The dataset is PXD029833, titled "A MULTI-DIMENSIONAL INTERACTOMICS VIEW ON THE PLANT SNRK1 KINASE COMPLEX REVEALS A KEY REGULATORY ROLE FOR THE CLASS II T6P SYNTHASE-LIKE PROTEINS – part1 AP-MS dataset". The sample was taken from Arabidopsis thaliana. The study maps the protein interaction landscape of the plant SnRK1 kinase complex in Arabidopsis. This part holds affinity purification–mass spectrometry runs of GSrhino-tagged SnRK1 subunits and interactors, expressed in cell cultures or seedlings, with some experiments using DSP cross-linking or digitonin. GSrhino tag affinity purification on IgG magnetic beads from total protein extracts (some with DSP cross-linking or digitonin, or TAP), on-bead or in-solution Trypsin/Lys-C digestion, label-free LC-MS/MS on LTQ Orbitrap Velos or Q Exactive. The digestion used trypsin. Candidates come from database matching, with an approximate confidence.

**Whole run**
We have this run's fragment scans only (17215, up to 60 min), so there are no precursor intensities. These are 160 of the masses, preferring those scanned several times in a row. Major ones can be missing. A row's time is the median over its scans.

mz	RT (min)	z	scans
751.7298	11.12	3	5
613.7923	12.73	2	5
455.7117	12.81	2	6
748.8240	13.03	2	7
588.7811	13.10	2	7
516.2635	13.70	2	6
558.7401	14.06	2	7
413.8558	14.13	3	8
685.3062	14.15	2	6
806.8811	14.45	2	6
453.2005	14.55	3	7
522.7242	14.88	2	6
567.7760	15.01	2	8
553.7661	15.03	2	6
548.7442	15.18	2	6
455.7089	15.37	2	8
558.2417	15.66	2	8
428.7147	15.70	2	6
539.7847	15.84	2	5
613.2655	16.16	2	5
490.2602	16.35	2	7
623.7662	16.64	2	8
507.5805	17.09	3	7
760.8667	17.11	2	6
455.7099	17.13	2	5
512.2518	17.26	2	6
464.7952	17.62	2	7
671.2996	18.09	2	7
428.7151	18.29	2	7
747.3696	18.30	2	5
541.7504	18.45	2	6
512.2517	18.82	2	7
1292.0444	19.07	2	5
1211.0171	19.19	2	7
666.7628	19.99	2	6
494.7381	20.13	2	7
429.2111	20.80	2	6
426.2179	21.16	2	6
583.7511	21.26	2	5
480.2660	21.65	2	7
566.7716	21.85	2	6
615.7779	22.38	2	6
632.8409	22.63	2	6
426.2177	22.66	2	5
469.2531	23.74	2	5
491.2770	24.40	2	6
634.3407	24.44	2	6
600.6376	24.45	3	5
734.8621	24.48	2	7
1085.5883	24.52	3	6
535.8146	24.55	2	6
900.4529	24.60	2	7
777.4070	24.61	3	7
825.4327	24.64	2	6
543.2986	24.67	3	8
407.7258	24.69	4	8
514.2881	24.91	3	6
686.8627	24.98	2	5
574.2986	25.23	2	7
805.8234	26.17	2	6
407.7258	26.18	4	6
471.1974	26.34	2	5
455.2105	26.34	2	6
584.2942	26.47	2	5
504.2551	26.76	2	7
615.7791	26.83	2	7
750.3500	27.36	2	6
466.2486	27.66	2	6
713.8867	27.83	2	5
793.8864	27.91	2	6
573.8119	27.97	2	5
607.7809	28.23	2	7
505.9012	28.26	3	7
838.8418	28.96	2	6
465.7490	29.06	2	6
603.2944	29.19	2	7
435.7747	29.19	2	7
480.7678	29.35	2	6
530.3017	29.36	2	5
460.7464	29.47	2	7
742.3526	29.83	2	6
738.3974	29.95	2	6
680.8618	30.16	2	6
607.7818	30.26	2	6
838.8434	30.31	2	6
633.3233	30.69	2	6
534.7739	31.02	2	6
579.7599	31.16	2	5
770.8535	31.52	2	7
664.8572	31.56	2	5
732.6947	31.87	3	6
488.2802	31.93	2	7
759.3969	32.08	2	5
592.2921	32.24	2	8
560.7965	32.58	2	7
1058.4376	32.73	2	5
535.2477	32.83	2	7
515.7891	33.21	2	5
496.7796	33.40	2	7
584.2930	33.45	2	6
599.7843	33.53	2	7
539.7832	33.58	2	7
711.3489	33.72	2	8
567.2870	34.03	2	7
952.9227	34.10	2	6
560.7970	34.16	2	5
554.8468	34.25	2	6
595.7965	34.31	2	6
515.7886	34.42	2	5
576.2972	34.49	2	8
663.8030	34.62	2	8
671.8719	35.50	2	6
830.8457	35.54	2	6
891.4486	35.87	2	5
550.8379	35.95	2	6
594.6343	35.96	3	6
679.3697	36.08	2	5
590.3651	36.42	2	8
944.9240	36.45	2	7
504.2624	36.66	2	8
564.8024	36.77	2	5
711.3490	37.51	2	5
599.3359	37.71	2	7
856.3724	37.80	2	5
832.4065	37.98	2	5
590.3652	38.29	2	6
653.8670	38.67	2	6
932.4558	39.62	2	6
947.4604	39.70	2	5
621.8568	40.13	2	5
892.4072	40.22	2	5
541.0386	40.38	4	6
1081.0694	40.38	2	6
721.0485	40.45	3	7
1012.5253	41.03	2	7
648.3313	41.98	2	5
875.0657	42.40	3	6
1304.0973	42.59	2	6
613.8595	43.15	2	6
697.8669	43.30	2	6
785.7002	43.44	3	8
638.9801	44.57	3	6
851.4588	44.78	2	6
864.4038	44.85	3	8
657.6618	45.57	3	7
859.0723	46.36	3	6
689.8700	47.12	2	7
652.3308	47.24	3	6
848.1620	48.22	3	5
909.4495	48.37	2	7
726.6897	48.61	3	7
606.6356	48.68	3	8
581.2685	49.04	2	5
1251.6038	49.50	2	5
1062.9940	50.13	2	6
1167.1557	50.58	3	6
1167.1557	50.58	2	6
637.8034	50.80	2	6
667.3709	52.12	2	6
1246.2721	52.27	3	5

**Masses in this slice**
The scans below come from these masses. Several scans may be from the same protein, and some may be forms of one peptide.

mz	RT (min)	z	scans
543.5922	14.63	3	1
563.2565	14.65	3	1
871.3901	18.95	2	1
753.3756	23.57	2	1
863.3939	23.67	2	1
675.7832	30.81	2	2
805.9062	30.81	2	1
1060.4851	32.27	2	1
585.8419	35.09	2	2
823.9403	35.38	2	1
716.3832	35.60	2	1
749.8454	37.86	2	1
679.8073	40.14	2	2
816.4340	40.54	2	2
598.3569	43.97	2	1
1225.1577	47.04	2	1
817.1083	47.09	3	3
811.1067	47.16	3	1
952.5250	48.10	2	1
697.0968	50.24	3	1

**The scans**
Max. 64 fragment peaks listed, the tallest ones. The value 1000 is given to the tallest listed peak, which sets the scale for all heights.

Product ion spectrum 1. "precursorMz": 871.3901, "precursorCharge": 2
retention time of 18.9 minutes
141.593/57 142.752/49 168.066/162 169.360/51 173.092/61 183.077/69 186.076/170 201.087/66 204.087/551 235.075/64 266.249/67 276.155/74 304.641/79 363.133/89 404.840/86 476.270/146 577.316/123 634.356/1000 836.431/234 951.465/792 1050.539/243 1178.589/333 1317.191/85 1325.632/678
Putative IDs:
1. EAESM[Oxidation]QVDSTATTVEK (99%)
Protein: 26S proteasome non-ATPase regulatory subunit 1 homolog B (RPN2B, Q9MAT0)
What each peak is:
173.092  a2
183.077  b2-H2O
201.087  b2
235.075  int. SM[Oxidation]
276.155  y2
363.133  int. SM[Oxidation]Q
476.270  y4
577.316  y5
836.431  y8
951.465  y9
1050.539  y10
1178.589  y11
1325.632  y12

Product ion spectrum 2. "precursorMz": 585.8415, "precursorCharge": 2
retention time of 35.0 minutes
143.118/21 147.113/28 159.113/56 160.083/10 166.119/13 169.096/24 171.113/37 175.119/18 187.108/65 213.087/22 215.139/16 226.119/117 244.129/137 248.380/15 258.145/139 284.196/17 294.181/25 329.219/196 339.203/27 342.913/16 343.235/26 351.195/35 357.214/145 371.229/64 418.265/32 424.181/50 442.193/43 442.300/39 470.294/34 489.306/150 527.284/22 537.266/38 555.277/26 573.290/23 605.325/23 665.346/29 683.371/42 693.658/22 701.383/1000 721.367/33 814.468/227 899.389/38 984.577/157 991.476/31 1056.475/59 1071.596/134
Putative IDs:
1. VSGLIPDAGTLK (99%)
Protein: Water stress and hypersensitive response domain-containing protein (AXX17_At2g41600, A0A178VUS5)
What each peak is:
143.118  int. GL-CO
147.113  y1
159.113  a2
169.096  b2-H2O
171.113  int. GL
187.108  b2
213.087  int. PD
215.139  int. TL
226.119  b3-H2O
244.129  b3
258.145  int. SGL
284.196  int. GLI
329.219  a4
339.203  b4-H2O
343.235  y3-H2O
351.195  y7(2+)
357.214  b4
371.229  int. SGLI
418.265  y4
442.193  int. PDAGT
442.300  a5
470.294  b5
489.306  y5
555.277  int. PDAGTL
683.371  y7-H2O
701.383  y7
814.468  y8
984.577  y10
1071.596  y11

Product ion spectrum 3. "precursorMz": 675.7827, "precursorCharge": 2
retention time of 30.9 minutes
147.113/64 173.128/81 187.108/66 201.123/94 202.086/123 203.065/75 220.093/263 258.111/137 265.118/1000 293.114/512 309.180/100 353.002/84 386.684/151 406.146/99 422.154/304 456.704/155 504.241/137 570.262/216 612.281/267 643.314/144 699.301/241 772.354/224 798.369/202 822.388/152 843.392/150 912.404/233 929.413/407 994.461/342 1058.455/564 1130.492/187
Putative IDs:
1. YEEMVEFM[Oxidation]EK (99%)
Protein: 14-3-3-like protein GF14 phi (GRF4, P46077) (or a close relative)
What each peak is:
147.113  y1
265.118  a2
293.114  b2
422.154  b3
570.262  y4
699.301  y5
798.369  y6
929.413  y7
994.461  y8-CH4SO
1058.455  y8

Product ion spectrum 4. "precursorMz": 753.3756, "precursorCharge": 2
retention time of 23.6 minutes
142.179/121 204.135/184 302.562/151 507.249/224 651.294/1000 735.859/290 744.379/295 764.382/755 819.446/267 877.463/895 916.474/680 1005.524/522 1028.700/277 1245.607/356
Putative IDs:
1. VGTENGALLGSSSEGK (90%)
Protein: DNA polymerase alpha catalytic subunit (POLA, Q9FHA3)
What each peak is:
204.135  y2
507.249  y5
651.294  y7
744.379  parent-H2O(2+)
764.382  y8
877.463  y9
1005.524  y11

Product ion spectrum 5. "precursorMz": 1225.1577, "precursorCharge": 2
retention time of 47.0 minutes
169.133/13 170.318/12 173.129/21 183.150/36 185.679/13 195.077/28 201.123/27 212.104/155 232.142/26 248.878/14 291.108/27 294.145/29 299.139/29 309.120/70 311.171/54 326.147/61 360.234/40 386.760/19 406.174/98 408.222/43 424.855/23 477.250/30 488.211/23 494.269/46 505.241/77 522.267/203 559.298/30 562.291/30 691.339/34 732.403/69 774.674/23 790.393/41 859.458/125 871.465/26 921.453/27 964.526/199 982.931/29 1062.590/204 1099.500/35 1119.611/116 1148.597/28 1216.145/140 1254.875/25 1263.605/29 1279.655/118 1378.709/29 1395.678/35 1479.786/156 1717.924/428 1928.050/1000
Putative IDs:
1. NPNPVPIPLIDVNYLVESDGRK (90%)
Protein: Water stress and hypersensitive response domain-containing protein (AXX17_At2g41600, A0A178VUS5)
What each peak is:
195.077  b2-NH3
212.104  b2
309.120  b3-NH3
311.171  int. NPV
326.147  b3
360.234  y3
406.174  b4-NH3
408.222  int. PNPV
494.269  a5
505.241  b5-NH3
522.267  b5
562.291  y5
691.339  y6
732.403  b7
859.458  y15(2+)
964.526  y17(2+)
1062.590  y19(2+)
1119.611  y20(2+)
1216.145  parent-H2O(2+)
1279.655  y11
1717.924  y15
1928.050  y17

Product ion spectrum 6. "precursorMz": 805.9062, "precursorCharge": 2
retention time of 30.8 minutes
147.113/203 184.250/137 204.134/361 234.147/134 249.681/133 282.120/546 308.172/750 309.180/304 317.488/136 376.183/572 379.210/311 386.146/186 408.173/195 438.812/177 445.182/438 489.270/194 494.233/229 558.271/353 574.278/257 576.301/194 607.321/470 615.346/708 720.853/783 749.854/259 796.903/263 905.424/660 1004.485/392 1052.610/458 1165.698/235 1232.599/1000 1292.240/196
Putative IDs:
1. LGHADLVEEASLGDGK (99%)
Protein: T-complex protein 1 subunit delta (CCT4, Q9LV21)
What each peak is:
147.113  y1
204.134  y2
308.172  b3
376.183  y4
379.210  b4
489.270  y5
494.233  b5
576.301  y6
607.321  b6
720.853  y14(2+)
796.903  parent-H2O(2+)
905.424  y9
1004.485  y10
1232.599  y12

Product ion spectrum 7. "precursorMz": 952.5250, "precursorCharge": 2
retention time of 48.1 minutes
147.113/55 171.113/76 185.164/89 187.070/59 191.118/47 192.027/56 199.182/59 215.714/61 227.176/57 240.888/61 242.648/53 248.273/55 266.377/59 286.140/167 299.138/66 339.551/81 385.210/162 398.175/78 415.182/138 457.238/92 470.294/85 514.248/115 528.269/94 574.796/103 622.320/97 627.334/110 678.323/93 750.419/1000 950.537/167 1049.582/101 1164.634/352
Putative IDs:
1. VLDGIEIDVSLPPYVFK (90%)
Protein: Ubiquitin carboxyl-terminal hydrolase 6 (UBP6, Q949Y0)
What each peak is:
147.113  y1
171.113  int. GI
185.164  a2
286.140  int. LDG
385.210  b4
415.182  int. DGIE
627.334  b6
750.419  y6
950.537  y8
1164.634  y10

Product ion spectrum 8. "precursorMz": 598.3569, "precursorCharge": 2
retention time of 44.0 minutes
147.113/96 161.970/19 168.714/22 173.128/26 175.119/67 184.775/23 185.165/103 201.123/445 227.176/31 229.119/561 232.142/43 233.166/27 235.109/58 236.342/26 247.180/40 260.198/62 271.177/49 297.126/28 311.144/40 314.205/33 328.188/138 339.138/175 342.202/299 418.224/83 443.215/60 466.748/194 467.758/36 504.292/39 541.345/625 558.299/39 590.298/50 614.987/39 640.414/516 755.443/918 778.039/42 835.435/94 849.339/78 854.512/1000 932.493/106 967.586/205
Putative IDs:
1. DLIVDVPVLGR (99%)
Protein: Water stress and hypersensitive response domain-containing protein (AXX17_At2g41600, A0A178VUS5)
What each peak is:
175.119  y1
201.123  a2
227.176  int. LI
229.119  b2
232.142  y2
271.177  y5(2+)
314.205  a3
328.188  int. IVD
342.202  b3
541.345  y5
640.414  y6
755.443  y7
854.512  y8
967.586  y9

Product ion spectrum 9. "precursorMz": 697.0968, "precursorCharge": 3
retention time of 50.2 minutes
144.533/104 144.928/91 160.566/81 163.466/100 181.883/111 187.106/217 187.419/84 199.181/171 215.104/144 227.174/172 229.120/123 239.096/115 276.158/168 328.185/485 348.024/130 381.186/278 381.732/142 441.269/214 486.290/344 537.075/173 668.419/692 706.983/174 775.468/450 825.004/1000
Putative IDs:
1. VDLIVDVPVLGRLTLPLEK (90%)
Protein: Water stress and hypersensitive response domain-containing protein (AXX17_At2g41600, A0A178VUS5)
What each peak is:
187.106  a2
199.181  int. LI-CO
215.104  b2
227.174  int. LI
229.120  int. DL
276.158  y2
328.185  b3
441.269  b4
486.290  y4
668.419  y12(2+)
775.468  y14(2+)
825.004  y15(2+)

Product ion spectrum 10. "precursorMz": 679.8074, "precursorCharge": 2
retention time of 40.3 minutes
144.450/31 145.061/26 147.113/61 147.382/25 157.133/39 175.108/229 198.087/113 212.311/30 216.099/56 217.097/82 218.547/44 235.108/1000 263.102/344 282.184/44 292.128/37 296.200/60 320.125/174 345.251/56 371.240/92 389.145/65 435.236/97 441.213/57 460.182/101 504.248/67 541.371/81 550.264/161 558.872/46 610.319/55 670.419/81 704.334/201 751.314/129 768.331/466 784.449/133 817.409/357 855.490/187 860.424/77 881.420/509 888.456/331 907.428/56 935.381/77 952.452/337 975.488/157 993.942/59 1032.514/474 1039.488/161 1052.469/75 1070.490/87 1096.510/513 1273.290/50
Putative IDs:
1. DFGSALW[Dioxidation]DM[Oxidation]IR (90%)
Protein: Water stress and hypersensitive response domain-containing protein (AXX17_At2g41600, A0A178VUS5)
What each peak is:
145.061  int. GS
198.087  int. GSA-H2O
216.099  int. GSA
235.108  a2
263.102  b2
292.128  a3
320.125  b3
371.240  y3-CH4SO
389.145  b4-H2O
435.236  y3
441.213  y6(2+)
460.182  b5-H2O
550.264  y4
704.334  y5-CH4SO
751.314  y5-NH3
768.331  y5
881.420  y6
888.456  y7-CH4SO
952.452  y7
975.488  y8-CH4SO
1032.514  y9-CH4SO
1039.488  y8
1096.510  y9

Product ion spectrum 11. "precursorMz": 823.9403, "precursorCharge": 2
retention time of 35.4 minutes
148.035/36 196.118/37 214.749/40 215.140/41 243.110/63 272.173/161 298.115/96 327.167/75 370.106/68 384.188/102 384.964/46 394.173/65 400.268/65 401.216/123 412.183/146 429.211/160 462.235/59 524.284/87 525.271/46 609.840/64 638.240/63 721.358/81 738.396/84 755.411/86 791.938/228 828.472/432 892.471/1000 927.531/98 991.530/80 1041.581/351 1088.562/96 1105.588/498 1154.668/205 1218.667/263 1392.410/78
Putative IDs:
1. NGSGLINVPM[Oxidation]TFRPK (90%)
Protein: Water stress and hypersensitive response domain-containing protein (AXX17_At2g41600, A0A178VUS5)
What each peak is:
298.115  b4-H2O
400.268  y3
401.216  a5
412.183  b5-NH3
429.211  b5
524.284  b6-H2O
525.271  b6-NH3
609.840  y10(2+)
738.396  y13(2+)
755.411  b8
791.938  parent-CH4SO(2+)
828.472  y7-CH4SO
892.471  y7
991.530  y8
1041.581  y9-CH4SO
1088.562  y9-NH3
1105.588  y9
1154.668  y10-CH4SO
1218.667  y10

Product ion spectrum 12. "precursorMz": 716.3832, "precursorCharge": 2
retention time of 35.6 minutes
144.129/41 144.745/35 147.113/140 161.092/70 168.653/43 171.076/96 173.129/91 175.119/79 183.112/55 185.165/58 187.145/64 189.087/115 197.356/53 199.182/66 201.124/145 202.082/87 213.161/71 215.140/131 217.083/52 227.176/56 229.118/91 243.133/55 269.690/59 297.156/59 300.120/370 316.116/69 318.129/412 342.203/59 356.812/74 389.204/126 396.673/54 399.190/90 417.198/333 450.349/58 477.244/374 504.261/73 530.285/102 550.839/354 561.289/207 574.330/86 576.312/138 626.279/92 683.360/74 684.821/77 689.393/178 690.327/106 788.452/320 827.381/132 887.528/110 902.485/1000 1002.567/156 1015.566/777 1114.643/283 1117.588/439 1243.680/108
Putative IDs:
1. TSEVIIVEGEIDK (99%)
Protein: Twinkle homolog protein, chloroplastic/mitochondrial (At1g30680, B5X582)
What each peak is:
147.113  y1
161.092  a2
171.076  b2-H2O
185.165  int. VI-CO
189.087  b2
199.182  int. II-CO
201.124  int. EV-CO
213.161  int. VI
215.140  int. EI-CO
217.083  int. SE
227.176  int. II
229.118  int. EV
243.133  int. EI
300.120  b3-H2O
316.116  int. EGE
318.129  b3
342.203  int. EVI
389.204  a4
399.190  b4-H2O
417.198  b4
504.261  y4
530.285  b5
561.289  y5
690.327  y6
902.485  y8
1015.566  y9
1114.643  y10
1243.680  y11

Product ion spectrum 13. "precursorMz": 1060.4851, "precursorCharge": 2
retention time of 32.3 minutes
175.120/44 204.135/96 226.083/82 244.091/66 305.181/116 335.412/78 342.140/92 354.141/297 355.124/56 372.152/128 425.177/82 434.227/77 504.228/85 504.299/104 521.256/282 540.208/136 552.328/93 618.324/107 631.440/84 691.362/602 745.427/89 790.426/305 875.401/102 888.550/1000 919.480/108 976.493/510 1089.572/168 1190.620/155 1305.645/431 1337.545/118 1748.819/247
Putative IDs:
1. ENQADEQDTLGEVGLTDTGK (99%)
Protein: Eukaryotic translation initiation factor 5B (EIF5B1, F4I420)
What each peak is:
204.135  y2
226.083  b2-H2O
244.091  b2
305.181  y3
354.141  b3-H2O
355.124  b3-NH3
372.152  b3
425.177  b4-H2O
504.228  y5-NH3
521.256  y5
540.208  b5-H2O
691.362  y7
790.426  y8
919.480  y9
976.493  y10
1089.572  y11
1190.620  y12
1305.645  y13
1748.819  y17

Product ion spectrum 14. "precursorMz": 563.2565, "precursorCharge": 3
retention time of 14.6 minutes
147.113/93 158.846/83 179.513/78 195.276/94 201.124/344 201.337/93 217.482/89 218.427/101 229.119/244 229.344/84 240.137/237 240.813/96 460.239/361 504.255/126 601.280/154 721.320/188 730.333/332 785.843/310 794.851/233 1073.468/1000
Putative IDs:
1. VEEEKPEEEEPSEK (90%)
Protein: Probable nucleolar protein 5-2 (NOP5-2, Q9MAB3)
What each peak is:
147.113  y1
201.124  a2
229.119  b2
460.239  y4
601.280  y10(2+)
721.320  y12-H2O(2+)
730.333  y12(2+)
785.843  y13-H2O(2+)
794.851  y13(2+)
1073.468  y9

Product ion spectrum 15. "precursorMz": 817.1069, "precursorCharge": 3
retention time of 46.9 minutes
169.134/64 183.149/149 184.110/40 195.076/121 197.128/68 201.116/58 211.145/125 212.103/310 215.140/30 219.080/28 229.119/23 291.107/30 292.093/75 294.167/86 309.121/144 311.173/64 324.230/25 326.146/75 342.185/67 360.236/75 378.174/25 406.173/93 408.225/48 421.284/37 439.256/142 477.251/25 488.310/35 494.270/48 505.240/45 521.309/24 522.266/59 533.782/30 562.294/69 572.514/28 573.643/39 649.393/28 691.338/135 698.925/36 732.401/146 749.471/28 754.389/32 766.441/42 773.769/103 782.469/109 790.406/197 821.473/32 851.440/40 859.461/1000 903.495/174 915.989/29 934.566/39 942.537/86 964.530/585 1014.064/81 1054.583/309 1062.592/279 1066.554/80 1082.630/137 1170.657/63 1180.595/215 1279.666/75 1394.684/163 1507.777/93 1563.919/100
Same neutral mass as scan 5, at another charge and at about the same time. The peaks in common include scan 5's b7, y3, y5, y6, y11, y15(2+), y17(2+) and y19(2+).
Putative IDs:
1. NPNPVPIPLIDVNYLVESDGRK (99%)
Protein: Water stress and hypersensitive response domain-containing protein (AXX17_At2g41600, A0A178VUS5)
What each peak is:
169.134  int. PV-CO
183.149  int. PI-CO
184.110  a2
195.076  b2-NH3
197.128  int. PV
211.145  int. PI
212.103  b2
229.119  int. ID
309.121  b3-NH3
311.173  int. NPV
324.230  int. IPL
326.146  b3
360.236  y3
406.173  b4-NH3
408.225  int. PNPV
421.284  int. PIPL
439.256  int. PLID
494.270  a5
505.240  b5-NH3
522.266  b5
533.782  y9(2+)
562.294  y5
649.393  int. PIPLID
691.338  y6
732.401  b7
754.389  y13(2+)
790.406  y7
859.461  y15(2+)
903.495  y8
942.537  b9
964.530  y17(2+)
1014.064  y18(2+)
1062.592  y19(2+)
1066.554  y9
1170.657  b11
1180.595  y10
1279.666  y11
1394.684  y12
1507.777  y13

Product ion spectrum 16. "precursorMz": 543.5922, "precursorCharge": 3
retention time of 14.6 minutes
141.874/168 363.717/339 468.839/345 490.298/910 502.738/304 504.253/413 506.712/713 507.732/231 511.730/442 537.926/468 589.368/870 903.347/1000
Putative IDs:
1. EESRGNDDHVTTIR (60%)
Protein: 14-3-3-like protein GF14 phi (GRF4, P46077), if the peptide is right
What each peak is:
363.717  y6(2+)
490.298  y4
537.926  parent-NH3(3+)
589.368  y5
903.347  b8

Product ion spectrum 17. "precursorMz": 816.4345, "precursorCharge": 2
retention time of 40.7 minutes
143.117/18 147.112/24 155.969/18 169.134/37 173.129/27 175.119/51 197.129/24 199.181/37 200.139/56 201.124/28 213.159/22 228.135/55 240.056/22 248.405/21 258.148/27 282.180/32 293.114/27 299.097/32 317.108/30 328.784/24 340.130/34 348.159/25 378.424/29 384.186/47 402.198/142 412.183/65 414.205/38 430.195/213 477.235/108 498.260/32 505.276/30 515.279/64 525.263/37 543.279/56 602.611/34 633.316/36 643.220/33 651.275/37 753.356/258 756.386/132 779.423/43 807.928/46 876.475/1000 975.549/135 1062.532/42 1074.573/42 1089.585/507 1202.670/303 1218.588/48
Putative IDs:
1. N[Deamidated]GSGLINVPMTFRPK (98%)
Protein: Water stress and hypersensitive response domain-containing protein (AXX17_At2g41600, A0A178VUS5)
What each peak is:
147.112  y1
169.134  int. VP-CO
197.129  int. VP
200.139  int. IN-CO
228.135  int. IN
299.097  b4-H2O
317.108  b4
402.198  a5
412.183  b5-H2O
430.195  b5
515.279  a6
525.263  b6-H2O
543.279  b6
633.316  int. PMTFR
756.386  b8
779.423  y6
876.475  y7
975.549  y8
1089.585  y9
1202.670  y10

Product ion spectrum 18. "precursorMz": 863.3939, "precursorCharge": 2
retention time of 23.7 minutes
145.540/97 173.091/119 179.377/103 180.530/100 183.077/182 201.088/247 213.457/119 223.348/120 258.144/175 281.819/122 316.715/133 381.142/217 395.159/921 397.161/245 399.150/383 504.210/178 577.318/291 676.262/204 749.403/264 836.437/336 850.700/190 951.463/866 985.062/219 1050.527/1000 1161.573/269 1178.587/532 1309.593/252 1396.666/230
Relative to scan 1, the neutral mass is about 15.99 Da lighter. The peaks in common include scan 1's b2, y5, y8, y9, y10 and y11.
Putative IDs:
1. EAESMQVDSTATTVEK (99%)
Protein: 26S proteasome non-ATPase regulatory subunit 1 homolog B (RPN2B, Q9MAT0)
What each peak is:
173.091  a2
183.077  b2-H2O
201.088  b2
258.144  y2-H2O
399.150  b4-H2O
577.318  y5
676.262  b6
749.403  y7
836.437  y8
951.463  y9
1050.527  y10
1161.573  y11-NH3
1178.587  y11
1396.666  y13

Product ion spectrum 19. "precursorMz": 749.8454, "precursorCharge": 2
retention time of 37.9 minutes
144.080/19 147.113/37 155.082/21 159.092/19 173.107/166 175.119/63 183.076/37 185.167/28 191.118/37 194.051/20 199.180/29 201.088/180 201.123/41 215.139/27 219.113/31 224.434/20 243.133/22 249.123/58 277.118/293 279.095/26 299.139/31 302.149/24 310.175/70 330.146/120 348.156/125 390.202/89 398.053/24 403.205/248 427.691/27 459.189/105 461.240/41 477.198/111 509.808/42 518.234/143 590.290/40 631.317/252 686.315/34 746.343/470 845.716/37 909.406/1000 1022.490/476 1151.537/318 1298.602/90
Putative IDs:
1. EAFELYDLDGNGR (99%)
Protein: Calcium-binding protein CML24 (CML24, P25070)
What each peak is:
175.119  y1
183.076  b2-H2O
191.118  int. AF-CO
201.088  b2
215.139  int. EL-CO
219.113  int. AF
243.133  int. EL
249.123  int. FE-CO
277.118  int. FE
330.146  b3-H2O
348.156  b3
390.202  int. FEL
403.205  y4
459.189  b4-H2O
461.240  int. AFEL
477.198  b4
518.234  y5
631.317  y6
746.343  y7
909.406  y8
1022.490  y9
1151.537  y10
1298.602  y11

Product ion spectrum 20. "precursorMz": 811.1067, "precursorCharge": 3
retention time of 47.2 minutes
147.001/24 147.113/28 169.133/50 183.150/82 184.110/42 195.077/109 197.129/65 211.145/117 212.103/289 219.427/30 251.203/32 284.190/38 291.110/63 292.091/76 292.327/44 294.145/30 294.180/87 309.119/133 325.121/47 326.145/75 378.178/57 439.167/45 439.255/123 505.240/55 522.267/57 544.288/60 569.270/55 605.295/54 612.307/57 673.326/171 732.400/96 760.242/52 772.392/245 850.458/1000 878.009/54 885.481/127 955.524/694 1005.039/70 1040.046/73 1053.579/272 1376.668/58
Against scan 15, this peptide measures about 18.00 Da lighter. Recurring here: that scan's b2, b3, b5 and b7. Shifted by that mass: scan 15's y5 to 544.288, y6 to 673.326, y7 to 772.392, y8 to 885.481, y12 to 1376.668.
Putative IDs:
1. NPNPVPIPLIDVNYLVESD[Dehydrated]GRK (60%)
2. NPNPVPIPLIDVNYLVES[Dehydrated]DGRK (25%)
Same sequence; the site is what is uncertain.
Protein: Water stress and hypersensitive response domain-containing protein (AXX17_At2g41600, A0A178VUS5)
What each peak is (top candidate):
147.113  y1
169.133  int. PV-CO
183.150  int. PI-CO
184.110  a2
195.077  b2-NH3
197.129  int. PV
211.145  int. PI
212.103  b2
294.180  int. PVP
309.119  b3-NH3
326.145  b3
439.255  int. PLID
505.240  b5-NH3
522.267  b5
544.288  y5
673.326  y6
732.400  b7
772.392  y7
850.458  y15(2+)
885.481  y8
955.524  y17(2+)
1005.039  y18(2+)
1053.579  y19(2+)
1376.668  y12

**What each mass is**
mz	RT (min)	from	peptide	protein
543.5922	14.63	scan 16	EESRGNDDHVTTIR (uncertain)	GRF4, if the peptide is right
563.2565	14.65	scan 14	VEEEKPEEEEPSEK	NOP5-2
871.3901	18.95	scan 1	EAESM[Oxidation]QVDSTATTVEK	RPN2B
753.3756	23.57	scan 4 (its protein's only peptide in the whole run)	VGTENGALLGSSSEGK	POLA (rests on one peptide)
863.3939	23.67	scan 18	EAESMQVDSTATTVEK	RPN2B
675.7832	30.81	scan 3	YEEMVEFM[Oxidation]EK	GRF4 (or a close relative)
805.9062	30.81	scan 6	LGHADLVEEASLGDGK	CCT4
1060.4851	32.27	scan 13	ENQADEQDTLGEVGLTDTGK	EIF5B1
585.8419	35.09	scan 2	VSGLIPDAGTLK	Water stress and hypersensitive response domain-containing protein (A0A178VUS5)
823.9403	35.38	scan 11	NGSGLINVPM[Oxidation]TFRPK	Water stress and hypersensitive response domain-containing protein (A0A178VUS5)
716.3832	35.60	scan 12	TSEVIIVEGEIDK	At1g30680
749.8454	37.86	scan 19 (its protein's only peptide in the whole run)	EAFELYDLDGNGR	CML24 (rests on one peptide)
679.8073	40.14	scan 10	DFGSALW[Dioxidation]DM[Oxidation]IR	Water stress and hypersensitive response domain-containing protein (A0A178VUS5)
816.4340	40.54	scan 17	N[Deamidated]GSGLINVPMTFRPK	Water stress and hypersensitive response domain-containing protein (A0A178VUS5)
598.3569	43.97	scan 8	DLIVDVPVLGR	Water stress and hypersensitive response domain-containing protein (A0A178VUS5)
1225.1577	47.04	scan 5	NPNPVPIPLIDVNYLVESDGRK	Water stress and hypersensitive response domain-containing protein (A0A178VUS5)
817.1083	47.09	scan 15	NPNPVPIPLIDVNYLVESDGRK	Water stress and hypersensitive response domain-containing protein (A0A178VUS5)
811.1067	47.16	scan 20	NPNPVPIPLIDVNYLVESD[Dehydrated]GRK (site uncertain)	Water stress and hypersensitive response domain-containing protein (A0A178VUS5)
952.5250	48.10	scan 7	VLDGIEIDVSLPPYVFK	UBP6
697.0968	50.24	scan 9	VDLIVDVPVLGRLTLPLEK	Water stress and hypersensitive response domain-containing protein (A0A178VUS5)

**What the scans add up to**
- Scans 2, 5, 8, 9, 10, 11, 15, 17 and 20: 6 peptides of Water stress and hypersensitive response domain-containing protein (AXX17_At2g41600, A0A178VUS5). These scans cover residues 93-114, 116-127, 164-182 and 255-280 of its 325 residues.